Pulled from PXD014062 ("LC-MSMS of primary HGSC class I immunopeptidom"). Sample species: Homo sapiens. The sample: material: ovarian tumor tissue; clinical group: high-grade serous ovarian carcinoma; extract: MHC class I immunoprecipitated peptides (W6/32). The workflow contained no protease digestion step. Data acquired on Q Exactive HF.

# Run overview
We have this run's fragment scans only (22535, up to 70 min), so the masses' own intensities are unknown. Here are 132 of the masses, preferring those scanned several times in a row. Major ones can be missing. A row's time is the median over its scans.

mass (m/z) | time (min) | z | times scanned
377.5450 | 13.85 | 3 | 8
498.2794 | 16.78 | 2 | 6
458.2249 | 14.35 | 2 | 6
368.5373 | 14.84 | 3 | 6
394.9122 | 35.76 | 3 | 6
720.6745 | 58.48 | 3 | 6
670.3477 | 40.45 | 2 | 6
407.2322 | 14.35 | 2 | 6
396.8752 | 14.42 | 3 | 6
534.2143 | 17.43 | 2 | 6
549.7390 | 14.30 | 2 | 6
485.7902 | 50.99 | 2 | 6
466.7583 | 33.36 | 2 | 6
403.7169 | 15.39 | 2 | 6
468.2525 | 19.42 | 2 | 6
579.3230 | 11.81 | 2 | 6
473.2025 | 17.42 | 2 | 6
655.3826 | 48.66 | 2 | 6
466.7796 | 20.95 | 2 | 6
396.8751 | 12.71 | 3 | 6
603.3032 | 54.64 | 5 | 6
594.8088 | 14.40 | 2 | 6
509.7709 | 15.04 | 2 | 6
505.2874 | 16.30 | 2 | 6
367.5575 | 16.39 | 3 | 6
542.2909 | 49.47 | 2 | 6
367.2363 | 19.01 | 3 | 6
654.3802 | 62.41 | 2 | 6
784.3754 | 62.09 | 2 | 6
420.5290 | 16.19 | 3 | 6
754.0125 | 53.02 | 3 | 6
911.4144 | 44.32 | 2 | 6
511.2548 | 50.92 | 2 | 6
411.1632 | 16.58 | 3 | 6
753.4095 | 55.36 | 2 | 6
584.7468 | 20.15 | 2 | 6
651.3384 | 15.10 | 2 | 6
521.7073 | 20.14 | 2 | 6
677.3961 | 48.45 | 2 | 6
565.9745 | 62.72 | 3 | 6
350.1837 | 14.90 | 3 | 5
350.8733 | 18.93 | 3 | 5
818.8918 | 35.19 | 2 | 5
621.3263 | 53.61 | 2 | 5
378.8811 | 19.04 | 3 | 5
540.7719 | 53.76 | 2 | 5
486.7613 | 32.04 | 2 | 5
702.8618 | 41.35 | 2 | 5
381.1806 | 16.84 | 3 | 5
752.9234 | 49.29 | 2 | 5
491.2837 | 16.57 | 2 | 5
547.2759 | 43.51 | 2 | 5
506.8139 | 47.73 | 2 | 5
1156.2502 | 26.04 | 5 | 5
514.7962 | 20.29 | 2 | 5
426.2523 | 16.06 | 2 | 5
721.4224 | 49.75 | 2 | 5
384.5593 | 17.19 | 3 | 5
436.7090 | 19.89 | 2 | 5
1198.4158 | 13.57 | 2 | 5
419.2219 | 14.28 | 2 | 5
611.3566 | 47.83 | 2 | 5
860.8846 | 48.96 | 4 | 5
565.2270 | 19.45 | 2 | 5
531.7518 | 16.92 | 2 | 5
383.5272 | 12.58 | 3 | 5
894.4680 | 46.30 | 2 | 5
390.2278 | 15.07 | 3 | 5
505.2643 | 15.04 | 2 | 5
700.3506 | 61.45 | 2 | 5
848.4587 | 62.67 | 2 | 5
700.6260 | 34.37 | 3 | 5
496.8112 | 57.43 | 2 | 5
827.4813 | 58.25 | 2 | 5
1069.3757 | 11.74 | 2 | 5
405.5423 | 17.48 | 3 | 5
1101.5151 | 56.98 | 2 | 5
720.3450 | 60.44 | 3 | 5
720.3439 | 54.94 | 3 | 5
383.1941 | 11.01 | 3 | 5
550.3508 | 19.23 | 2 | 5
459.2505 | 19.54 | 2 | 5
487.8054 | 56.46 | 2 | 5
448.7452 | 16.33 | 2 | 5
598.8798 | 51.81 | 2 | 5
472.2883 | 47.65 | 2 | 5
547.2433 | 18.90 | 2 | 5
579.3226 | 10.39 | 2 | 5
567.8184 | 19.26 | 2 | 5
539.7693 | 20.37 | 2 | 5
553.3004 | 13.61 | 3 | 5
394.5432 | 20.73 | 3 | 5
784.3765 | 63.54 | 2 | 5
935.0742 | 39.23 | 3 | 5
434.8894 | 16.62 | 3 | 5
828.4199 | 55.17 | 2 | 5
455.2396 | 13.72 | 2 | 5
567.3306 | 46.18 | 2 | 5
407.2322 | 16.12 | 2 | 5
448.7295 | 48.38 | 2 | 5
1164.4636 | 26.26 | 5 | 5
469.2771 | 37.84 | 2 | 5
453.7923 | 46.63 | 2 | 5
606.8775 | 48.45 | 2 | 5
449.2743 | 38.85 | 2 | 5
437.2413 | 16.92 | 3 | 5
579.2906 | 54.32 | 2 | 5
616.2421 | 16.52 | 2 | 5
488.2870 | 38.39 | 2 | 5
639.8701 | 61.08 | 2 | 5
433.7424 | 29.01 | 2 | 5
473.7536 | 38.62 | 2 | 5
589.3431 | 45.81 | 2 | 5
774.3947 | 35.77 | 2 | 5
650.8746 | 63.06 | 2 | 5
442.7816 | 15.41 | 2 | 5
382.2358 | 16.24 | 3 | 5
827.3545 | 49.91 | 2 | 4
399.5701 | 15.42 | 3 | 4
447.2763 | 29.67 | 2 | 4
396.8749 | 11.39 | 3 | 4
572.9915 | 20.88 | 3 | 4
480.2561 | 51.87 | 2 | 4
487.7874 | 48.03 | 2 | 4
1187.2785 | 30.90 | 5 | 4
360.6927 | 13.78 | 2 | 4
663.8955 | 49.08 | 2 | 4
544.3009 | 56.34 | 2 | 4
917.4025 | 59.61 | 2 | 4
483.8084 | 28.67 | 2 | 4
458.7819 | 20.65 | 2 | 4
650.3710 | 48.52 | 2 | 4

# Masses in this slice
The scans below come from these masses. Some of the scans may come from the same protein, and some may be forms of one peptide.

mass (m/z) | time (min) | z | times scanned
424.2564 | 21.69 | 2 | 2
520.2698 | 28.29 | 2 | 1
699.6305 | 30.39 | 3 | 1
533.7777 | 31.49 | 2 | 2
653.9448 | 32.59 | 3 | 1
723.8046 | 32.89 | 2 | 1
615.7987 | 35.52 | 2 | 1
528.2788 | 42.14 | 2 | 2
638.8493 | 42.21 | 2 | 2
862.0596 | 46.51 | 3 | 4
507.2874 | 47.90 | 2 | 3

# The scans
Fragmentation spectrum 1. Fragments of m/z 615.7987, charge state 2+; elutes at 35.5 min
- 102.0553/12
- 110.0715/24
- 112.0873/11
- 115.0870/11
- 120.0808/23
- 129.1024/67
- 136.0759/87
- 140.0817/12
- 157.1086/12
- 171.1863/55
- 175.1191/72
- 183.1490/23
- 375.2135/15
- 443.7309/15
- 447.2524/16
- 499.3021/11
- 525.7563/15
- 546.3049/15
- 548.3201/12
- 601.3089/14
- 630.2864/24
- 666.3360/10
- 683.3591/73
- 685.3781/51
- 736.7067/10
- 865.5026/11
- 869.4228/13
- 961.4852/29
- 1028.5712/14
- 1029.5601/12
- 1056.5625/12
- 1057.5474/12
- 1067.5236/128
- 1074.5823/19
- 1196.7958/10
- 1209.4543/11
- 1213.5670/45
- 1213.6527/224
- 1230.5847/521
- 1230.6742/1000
Matched peaks: Imm-E at 102.0553, Imm-R-NH3 at 112.0873, Imm-F at 120.0808, Imm-Y at 136.0759, b(3)+ at 375.2135, b(7)++ at 443.7309, b(5)+ at 601.3089, y(4)+ at 630.2864, b(7)-NH3+ at 869.4228, precursor+ at 1230.5847
Possible identities:
1. RAFPEERYY - 0.90
From: Aminopeptidase NAALADL1 (NAALADL1, Q9UQQ1)

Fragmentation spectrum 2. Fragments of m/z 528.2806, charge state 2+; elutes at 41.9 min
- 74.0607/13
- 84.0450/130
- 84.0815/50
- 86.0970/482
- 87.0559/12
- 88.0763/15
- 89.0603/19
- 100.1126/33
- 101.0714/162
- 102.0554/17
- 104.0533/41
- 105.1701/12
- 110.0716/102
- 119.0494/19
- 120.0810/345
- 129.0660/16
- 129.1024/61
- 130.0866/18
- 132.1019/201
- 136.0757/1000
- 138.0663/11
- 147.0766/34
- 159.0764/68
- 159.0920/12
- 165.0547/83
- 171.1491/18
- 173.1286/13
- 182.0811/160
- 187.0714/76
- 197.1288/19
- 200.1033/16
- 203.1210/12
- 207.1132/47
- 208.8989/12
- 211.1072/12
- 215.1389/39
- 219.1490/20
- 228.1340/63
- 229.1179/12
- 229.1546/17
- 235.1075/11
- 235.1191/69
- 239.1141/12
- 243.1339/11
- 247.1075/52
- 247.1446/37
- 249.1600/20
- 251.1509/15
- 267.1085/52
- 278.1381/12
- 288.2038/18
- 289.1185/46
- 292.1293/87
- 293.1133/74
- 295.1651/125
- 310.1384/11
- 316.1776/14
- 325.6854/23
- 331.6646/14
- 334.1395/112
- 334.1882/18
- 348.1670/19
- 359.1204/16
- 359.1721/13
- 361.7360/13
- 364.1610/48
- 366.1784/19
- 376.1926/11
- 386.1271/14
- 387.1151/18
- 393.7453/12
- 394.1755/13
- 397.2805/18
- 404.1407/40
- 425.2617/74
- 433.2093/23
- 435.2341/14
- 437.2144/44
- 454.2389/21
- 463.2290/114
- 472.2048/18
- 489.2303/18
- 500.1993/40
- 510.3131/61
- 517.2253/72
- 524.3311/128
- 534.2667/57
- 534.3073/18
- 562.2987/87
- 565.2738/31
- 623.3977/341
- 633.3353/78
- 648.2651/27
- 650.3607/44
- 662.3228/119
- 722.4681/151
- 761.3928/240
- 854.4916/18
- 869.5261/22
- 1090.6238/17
Matched peaks: Imm-E-H2O at 84.0450, Imm-L/I at 86.0970, Imm-Q at 101.0714, Imm-E at 102.0554, Imm-H at 110.0716, y(1)+ at 132.1019, Imm-Y at 136.0757, b(2)+ at 197.1288, y(2)+ at 295.1651, b(3)-H2O+ at 316.1776, b(3)+ at 334.1882, internal-HEV-H2O at 348.1670, internal-PHE at 364.1610, internal-HEV at 366.1784, a(4)+ at 435.2341, internal-HEVA at 437.2144, b(4)+ at 463.2290, internal-PHEVA at 534.2667, a(5)+ at 534.3073, b(5)+ at 562.2987, b(6)+ at 633.3353, internal-PHEVAQ at 662.3228, b(7)+ at 761.3928
Possible identities:
1. VPHEVAQYI - 0.99
From: Ras association domain-containing protein 4 (RASSF4, Q9H2L5)
Probably mixed in: DAFVVVHRI, 2+, precursor 528.30. Ions: b(2)+ at 187.0714, y(2)+ at 288.2038, b(3)+ at 334.1395, y(3)+ at 425.2617, b(4)+ at 433.2093, y(4)+ at 524.3311, y(5)+ at 623.3977, y(6)+ at 722.4681

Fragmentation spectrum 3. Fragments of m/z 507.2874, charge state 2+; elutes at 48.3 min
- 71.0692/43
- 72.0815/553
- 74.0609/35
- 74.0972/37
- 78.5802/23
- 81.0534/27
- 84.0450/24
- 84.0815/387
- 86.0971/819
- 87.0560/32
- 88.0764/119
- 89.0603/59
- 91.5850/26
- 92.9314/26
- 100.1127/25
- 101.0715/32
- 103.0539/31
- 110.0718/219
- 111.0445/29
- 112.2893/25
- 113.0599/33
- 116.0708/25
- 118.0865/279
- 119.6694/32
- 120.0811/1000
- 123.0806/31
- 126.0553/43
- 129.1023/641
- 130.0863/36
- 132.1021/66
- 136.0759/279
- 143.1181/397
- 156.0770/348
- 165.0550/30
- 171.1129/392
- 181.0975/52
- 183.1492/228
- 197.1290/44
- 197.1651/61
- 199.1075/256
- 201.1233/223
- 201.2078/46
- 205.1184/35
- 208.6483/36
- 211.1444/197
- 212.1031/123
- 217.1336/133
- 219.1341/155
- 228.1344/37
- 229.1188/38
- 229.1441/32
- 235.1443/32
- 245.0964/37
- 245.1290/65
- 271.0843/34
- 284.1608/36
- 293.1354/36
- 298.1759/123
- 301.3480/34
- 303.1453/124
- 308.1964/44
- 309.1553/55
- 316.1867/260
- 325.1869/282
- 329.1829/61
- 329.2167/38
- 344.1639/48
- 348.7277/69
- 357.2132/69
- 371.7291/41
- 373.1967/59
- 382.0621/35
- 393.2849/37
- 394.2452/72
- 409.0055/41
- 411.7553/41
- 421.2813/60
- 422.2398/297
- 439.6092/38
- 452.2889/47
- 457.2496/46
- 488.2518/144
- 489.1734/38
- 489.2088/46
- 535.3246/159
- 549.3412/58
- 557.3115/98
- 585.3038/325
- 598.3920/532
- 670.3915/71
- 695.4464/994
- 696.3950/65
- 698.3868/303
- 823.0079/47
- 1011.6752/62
Matched peaks: Imm-V at 72.0815, Imm-T at 74.0609, Imm-L/I at 86.0971, Imm-N at 87.0560, y(1)+ at 118.0865, Imm-Y at 136.0759, a(2)+ at 183.1492, y(2)-H2O+ at 201.1233, b(2)+ at 211.1444, y(2)+ at 219.1341, y(3)-H2O+ at 298.1759, b(3)+ at 308.1964, internal-PPN at 309.1553, y(3)+ at 316.1867, internal-PNL at 325.1869, a(4)+ at 394.2452, b(4)+ at 422.2398, internal-PNLY at 488.2518, b(5)+ at 535.3246, internal-PPNLY at 585.3038, a(6)+ at 670.3915, b(6)+ at 698.3868
Possible identities:
1. LPPNLYPTV - 0.99
From: Ran-binding protein 9 (RANBP9, Q96S59)

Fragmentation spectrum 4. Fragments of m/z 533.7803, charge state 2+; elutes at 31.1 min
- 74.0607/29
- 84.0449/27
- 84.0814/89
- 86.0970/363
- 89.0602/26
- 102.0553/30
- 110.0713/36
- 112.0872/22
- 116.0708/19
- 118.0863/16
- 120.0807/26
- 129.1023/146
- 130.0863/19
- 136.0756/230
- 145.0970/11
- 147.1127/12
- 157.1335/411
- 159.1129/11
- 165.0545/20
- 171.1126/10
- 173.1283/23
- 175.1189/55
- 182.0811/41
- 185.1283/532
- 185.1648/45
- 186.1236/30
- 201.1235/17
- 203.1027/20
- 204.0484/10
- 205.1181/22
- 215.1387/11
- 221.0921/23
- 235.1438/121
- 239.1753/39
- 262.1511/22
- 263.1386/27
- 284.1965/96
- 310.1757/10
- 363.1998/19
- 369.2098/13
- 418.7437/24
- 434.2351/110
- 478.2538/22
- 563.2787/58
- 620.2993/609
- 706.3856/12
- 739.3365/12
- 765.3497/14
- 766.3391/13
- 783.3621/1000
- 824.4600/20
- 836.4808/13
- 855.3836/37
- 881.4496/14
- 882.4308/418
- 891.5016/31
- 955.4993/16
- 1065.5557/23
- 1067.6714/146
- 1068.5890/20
Matched peaks: Imm-T at 74.0607, Imm-E-H2O at 84.0449, Imm-L/I at 86.0970, Imm-E at 102.0553, Imm-R-NH3 at 112.0872, Imm-Y at 136.0756, a(2)+ at 157.1335, y(1)+ at 175.1189, b(2)+ at 185.1283, internal-YG at 221.0921, internal-VY-CO at 235.1438, y(2)+ at 262.1511, internal-VY at 263.1386, b(3)+ at 284.1965, y(3)+ at 363.1998, y(4)+ at 434.2351, y(5)+ at 563.2787, y(6)+ at 620.2993, y(7)-H2O+ at 765.3497, y(7)-NH3+ at 766.3391, y(7)+ at 783.3621, y(8)+ at 882.4308
Possible identities:
1. ALVYGEATSR - 0.99
From: Carbonic anhydrase 2 (CA2, P00921, Bos taurus), a common contaminant

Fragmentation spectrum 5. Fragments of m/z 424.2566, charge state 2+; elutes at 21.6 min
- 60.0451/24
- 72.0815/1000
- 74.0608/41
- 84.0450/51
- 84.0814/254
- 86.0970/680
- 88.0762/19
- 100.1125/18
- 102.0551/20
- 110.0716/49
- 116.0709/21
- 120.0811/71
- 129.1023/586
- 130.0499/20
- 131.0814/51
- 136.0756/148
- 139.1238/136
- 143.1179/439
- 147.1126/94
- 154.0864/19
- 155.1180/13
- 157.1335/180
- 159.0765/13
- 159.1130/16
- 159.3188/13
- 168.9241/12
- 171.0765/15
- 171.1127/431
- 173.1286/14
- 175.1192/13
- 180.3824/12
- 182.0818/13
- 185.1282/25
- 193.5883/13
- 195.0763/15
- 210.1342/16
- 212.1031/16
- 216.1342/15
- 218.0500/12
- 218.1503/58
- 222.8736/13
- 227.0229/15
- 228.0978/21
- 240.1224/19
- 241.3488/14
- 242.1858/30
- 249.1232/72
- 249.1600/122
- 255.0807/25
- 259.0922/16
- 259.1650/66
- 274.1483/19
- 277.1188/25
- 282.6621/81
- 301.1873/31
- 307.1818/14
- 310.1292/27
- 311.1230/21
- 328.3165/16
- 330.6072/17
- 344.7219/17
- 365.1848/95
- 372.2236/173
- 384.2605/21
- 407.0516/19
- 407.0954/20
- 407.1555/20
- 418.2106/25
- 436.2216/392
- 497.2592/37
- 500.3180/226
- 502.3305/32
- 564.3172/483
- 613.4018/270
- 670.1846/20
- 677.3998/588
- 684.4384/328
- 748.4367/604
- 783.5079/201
Matched peaks: Imm-V at 72.0815, Imm-K-NH3 at 84.0814, Imm-L/I at 86.0970, y(1)-H2O+ at 129.1023, a(2)+ at 143.1179, y(1)+ at 147.1126, internal-AI-CO at 157.1335, b(2)+ at 171.1127, internal-AI at 185.1282, y(2)+ at 218.1503, internal-IK at 242.1858, y(5)-NH3++ at 274.1483, y(5)++ at 282.6621, y(3)-CH4SO+ at 301.1873, y(3)+ at 365.1848, y(4)-CH4SO+ at 372.2236, internal-AIKA at 384.2605, y(4)-H2O+ at 418.2106, y(4)+ at 436.2216, y(5)-CH4SO+ at 500.3180, y(5)+ at 564.3172, y(6)-CH4SO+ at 613.4018, y(6)+ at 677.3998, y(7)-CH4SO+ at 684.4384, y(7)+ at 748.4367
Possible identities:
1. VAIKAM(ox)AK - 0.99
From: Eukaryotic translation initiation factor 5A-1 (EIF5A, P63241) (or a close relative)

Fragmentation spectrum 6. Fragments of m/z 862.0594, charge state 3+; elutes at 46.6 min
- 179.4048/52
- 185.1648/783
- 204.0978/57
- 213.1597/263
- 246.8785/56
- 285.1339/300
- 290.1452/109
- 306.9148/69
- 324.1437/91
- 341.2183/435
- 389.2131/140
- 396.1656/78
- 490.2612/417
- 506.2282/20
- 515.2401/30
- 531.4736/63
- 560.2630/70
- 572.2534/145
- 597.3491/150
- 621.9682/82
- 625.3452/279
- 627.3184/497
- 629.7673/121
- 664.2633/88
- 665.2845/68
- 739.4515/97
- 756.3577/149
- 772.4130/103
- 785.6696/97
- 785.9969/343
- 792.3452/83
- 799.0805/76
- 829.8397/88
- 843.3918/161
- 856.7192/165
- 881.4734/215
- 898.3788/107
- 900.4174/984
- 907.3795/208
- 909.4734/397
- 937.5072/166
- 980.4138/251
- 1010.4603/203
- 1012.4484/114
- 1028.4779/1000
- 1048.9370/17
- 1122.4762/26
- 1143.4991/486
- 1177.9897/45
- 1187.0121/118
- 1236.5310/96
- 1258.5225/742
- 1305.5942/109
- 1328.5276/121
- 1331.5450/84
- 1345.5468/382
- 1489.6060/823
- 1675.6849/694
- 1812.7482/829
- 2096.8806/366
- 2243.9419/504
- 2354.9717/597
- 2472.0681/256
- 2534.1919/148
Matched peaks: a(2)+ at 185.1648, b(2)+ at 213.1597, internal-FH at 285.1339, y(2)+ at 290.1452, internal-HW at 324.1437, b(3)+ at 341.2183, y(3)+ at 389.2131, y(4)+ at 490.2612, y(9)-NH3++ at 506.2282, internal-QFHF at 560.2630, y(10)++ at 572.2534, a(5)+ at 597.3491, b(5)+ at 625.3452, y(5)+ at 627.3184, y(11)++ at 629.7673, y(6)+ at 756.3577, b(6)+ at 772.4130, y(15)-NH3++ at 829.8397, y(7)+ at 843.3918, a(7)+ at 881.4734, y(8)+ at 900.4174, b(7)+ at 909.4734, y(17)++ at 980.4138, y(9)-H2O+ at 1010.4603, y(9)+ at 1028.4779, y(18)++ at 1048.9370, y(19)++ at 1122.4762, y(10)+ at 1143.4991, y(20)-NH3++ at 1177.9897, y(11)+ at 1258.5225, y(12)-NH3+ at 1328.5276, y(12)+ at 1345.5468, y(14)+ at 1489.6060, y(15)+ at 1675.6849, y(16)+ at 1812.7482, y(18)+ at 2096.8806, y(19)+ at 2243.9419, y(20)-NH3+ at 2354.9717
Possible identities:
1. LVQFHFHWGSSDDQGSEHTVDR - 0.99
From: Carbonic anhydrase 2 (CA2, P00921, Bos taurus), a common contaminant

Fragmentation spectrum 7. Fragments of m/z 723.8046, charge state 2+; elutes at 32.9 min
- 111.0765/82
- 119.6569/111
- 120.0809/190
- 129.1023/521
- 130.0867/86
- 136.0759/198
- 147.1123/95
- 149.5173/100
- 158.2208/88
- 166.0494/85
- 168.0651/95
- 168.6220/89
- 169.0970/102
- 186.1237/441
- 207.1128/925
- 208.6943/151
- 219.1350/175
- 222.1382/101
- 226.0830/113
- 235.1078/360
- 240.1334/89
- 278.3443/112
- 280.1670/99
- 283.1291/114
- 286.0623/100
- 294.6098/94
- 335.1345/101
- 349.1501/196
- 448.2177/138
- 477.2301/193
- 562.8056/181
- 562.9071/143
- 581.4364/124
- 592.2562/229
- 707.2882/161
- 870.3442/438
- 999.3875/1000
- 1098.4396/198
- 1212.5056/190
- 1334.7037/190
Matched peaks: Imm-F at 120.0809, y(1)-H2O+ at 129.1023, y(1)-NH3+ at 130.0867, Imm-Y at 136.0759, y(1)+ at 147.1123, a(2)+ at 207.1128, b(2)+ at 235.1078, b(3)+ at 349.1501, b(4)+ at 448.2177, y(4)+ at 477.2301, y(5)+ at 592.2562, y(6)+ at 707.2882, y(7)+ at 870.3442, y(8)+ at 999.3875, y(10)+ at 1212.5056
Possible identities:
1. SFNVEYDDSQDK - 0.99
From: Carbonic anhydrase 2 (CA2, P00921, Bos taurus), a common contaminant

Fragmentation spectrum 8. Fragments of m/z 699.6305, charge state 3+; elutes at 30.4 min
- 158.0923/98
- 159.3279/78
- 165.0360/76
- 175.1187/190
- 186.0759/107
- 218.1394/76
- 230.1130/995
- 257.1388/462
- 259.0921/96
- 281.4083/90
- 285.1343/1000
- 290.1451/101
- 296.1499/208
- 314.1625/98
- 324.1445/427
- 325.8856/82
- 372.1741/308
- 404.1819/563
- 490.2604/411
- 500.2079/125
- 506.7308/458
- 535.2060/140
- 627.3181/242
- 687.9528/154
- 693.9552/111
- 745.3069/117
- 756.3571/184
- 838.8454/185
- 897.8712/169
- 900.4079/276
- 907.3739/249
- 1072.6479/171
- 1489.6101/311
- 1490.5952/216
Relative to scan 6, the neutral mass is about 487.29 Da lighter. Shared peaks include scan 6's y(2)+, y(4)+, y(5)+, y(6)+, y(8)+ and y(14)+. Shifted by that mass: scan 6's b(6)+ to 285.1343 (b(2)+ here).
Matched peaks: y(1)-NH3+ at 158.0923, y(1)+ at 175.1187, a(2)+ at 257.1388, b(2)+ at 285.1343, y(2)+ at 290.1451, y(5)++ at 314.1625, b(5)-H2O++ at 324.1445, b(3)-H2O+ at 404.1819, y(4)+ at 490.2604, b(9)++ at 535.2060, y(5)+ at 627.3181, precursor-NH3+++ at 693.9552, y(14)++ at 745.3069, y(6)+ at 756.3571, y(16)-H2O++ at 897.8712, y(8)+ at 900.4079, y(14)+ at 1489.6101
Possible identities:
1. HFHWGSSDDQGSEHTVDR - 0.99
From: Carbonic anhydrase 2 (CA2, P00921, Bos taurus), a common contaminant

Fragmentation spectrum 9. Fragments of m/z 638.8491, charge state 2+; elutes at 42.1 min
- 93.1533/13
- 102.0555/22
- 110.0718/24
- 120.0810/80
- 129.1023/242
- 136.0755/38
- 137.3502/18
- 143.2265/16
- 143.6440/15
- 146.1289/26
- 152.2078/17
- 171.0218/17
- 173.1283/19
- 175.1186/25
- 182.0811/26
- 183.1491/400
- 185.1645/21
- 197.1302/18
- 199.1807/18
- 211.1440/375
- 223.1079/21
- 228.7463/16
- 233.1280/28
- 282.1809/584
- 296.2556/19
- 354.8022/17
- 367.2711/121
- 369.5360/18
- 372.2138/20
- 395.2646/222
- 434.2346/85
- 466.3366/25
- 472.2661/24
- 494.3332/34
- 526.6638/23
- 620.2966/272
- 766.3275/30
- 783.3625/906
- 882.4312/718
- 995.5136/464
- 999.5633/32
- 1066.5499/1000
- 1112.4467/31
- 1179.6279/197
Relative to scan 4, the neutral mass is about 210.14 Da heavier. Shared peaks include that scan's y(1)+, y(4)+, y(6)+, y(7)+ and y(8)+. Moved by the same mass: scan 4's b(2)+ to 395.2646 (b(4)+ here), b(3)+ to 494.3332 (b(5)+ here).
Matched peaks: Imm-E at 102.0555, Imm-Y at 136.0755, y(1)+ at 175.1186, a(2)+ at 183.1491, b(2)+ at 211.1440, b(3)+ at 282.1809, a(4)+ at 367.2711, b(4)+ at 395.2646, y(4)+ at 434.2346, a(5)+ at 466.3366, b(5)+ at 494.3332, y(6)+ at 620.2966, y(7)+ at 783.3625, y(8)+ at 882.4312, y(9)+ at 995.5136, y(10)+ at 1066.5499, y(11)+ at 1179.6279
Possible identities:
1. PLALVYGEATSR - 0.99
From: Carbonic anhydrase 2 (CA2, P00921, Bos taurus), a common contaminant

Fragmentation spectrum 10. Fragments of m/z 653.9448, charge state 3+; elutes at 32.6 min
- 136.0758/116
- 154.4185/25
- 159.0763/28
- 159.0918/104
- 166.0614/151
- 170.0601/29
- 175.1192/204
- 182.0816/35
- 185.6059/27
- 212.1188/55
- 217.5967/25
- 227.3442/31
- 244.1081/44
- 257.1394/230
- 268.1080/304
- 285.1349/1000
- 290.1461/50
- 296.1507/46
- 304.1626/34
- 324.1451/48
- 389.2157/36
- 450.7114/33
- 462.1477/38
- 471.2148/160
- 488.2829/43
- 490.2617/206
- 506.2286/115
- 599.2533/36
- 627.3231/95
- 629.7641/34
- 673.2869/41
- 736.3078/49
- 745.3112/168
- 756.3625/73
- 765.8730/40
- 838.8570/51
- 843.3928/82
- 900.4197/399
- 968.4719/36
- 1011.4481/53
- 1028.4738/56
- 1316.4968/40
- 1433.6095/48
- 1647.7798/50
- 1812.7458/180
Relative to scan 8, the neutral mass is about 137.06 Da lighter. Recurring here: scan 8's y(1)+, y(2)+, y(4)+, y(5)+, y(6)+, y(8)+ and y(14)++.
Matched peaks: Imm-W at 159.0918, y(1)+ at 175.1192, internal-WG at 244.1081, a(2)+ at 257.1394, b(2)+ at 285.1349, y(2)+ at 290.1461, internal-HW-CO at 296.1507, internal-HW at 324.1451, y(3)+ at 389.2157, y(8)++ at 450.7114, b(3)+ at 471.2148, y(4)+ at 490.2617, y(9)-NH3++ at 506.2286, y(5)+ at 627.3231, y(11)++ at 629.7641, y(12)++ at 673.2869, y(14)-H2O++ at 736.3078, y(14)++ at 745.3112, y(6)+ at 756.3625, y(7)+ at 843.3928, y(8)+ at 900.4197, y(9)-NH3+ at 1011.4481, y(9)+ at 1028.4738, b(12)-NH3+ at 1316.4968, y(16)+ at 1812.7458
Possible identities:
1. FHWGSSDDQGSEHTVDR - 0.99
From: Carbonic anhydrase 2 (CA2, P00921, Bos taurus), a common contaminant

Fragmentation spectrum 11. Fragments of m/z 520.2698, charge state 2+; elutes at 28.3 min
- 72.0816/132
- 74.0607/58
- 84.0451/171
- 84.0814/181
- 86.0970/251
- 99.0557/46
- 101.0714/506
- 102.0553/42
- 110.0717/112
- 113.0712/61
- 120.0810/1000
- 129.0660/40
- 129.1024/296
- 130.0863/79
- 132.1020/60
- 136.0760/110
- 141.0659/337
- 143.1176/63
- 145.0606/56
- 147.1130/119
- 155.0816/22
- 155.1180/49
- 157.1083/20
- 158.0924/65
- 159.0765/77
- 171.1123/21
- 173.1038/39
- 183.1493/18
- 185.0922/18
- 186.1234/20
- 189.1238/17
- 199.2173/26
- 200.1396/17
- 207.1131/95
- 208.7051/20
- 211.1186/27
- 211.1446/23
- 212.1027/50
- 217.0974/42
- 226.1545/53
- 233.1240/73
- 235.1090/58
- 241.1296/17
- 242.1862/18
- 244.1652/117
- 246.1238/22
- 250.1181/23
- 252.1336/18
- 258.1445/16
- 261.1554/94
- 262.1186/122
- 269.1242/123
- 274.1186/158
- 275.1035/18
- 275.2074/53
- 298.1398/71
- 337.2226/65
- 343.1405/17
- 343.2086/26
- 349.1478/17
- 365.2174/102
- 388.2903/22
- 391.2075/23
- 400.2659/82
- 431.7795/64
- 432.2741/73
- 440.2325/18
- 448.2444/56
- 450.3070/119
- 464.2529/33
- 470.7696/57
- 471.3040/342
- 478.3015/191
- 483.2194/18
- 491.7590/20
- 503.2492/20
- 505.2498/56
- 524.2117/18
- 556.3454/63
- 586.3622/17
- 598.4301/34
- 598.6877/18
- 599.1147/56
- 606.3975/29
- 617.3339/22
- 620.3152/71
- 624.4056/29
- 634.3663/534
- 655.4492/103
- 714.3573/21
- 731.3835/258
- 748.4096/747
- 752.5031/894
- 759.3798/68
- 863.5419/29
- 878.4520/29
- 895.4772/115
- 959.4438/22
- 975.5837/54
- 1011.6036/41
Matched peaks: Imm-K-NH3 at 84.0814, Imm-F at 120.0810, y(1)-H2O+ at 129.1024, y(1)-NH3+ at 130.0863, Imm-Y at 136.0760, b(2)+ at 145.0606, y(1)+ at 147.1130, y(2)-H2O+ at 226.1545, y(2)+ at 244.1652, b(3)-H2O+ at 274.1186, internal-SFN at 349.1478, internal-YAR at 391.2075, y(3)+ at 400.2659, y(7)++ at 448.2444, y(4)+ at 471.3040, y(8)++ at 491.7590, internal-NYAR at 505.2498, y(5)-NH3+ at 617.3339, y(5)+ at 634.3663, y(6)-NH3+ at 731.3835, y(6)+ at 748.4096, y(7)-NH3+ at 878.4520, y(7)+ at 895.4772
Possible identities:
1. GSFNYARPK - 0.99
From: Palladin (PALLD, Q8WX93)
Probably mixed in: GTQPGPLLKK, 2+, precursor 519.82. Ions: b(2)+ at 159.0765, y(2)+ at 275.2074, y(3)+ at 388.2903, y(5)+ at 598.4301, y(6)+ at 655.4492, y(7)+ at 752.5031

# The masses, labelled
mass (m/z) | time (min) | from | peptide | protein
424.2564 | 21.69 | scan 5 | VAIKAM(ox)AK | EIF5A (or a close relative)
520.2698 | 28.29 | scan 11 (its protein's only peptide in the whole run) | GSFNYARPK | PALLD (rests on one peptide)
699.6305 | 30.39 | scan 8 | HFHWGSSDDQGSEHTVDR | CA2 of Bos taurus, a contaminant
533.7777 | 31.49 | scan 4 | ALVYGEATSR | CA2 of Bos taurus, a contaminant
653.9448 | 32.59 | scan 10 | FHWGSSDDQGSEHTVDR | CA2 of Bos taurus, a contaminant
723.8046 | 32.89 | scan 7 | SFNVEYDDSQDK | CA2 of Bos taurus, a contaminant
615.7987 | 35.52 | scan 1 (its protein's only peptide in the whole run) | RAFPEERYY | NAALADL1 (rests on one peptide)
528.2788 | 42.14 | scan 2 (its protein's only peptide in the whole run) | VPHEVAQYI | RASSF4 (rests on one peptide)
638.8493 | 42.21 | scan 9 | PLALVYGEATSR | CA2 of Bos taurus, a contaminant
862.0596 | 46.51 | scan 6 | LVQFHFHWGSSDDQGSEHTVDR | CA2 of Bos taurus, a contaminant
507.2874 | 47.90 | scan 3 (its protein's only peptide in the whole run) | LPPNLYPTV | RANBP9 (rests on one peptide)

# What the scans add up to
- Scans 4, 6, 7, 8, 9 and 10: 6 peptides of Carbonic anhydrase 2 (CA2, P00921, Bos taurus), a common contaminant. These scans cover residues 46-57, 65-76 and 90-111 of its 260 residues.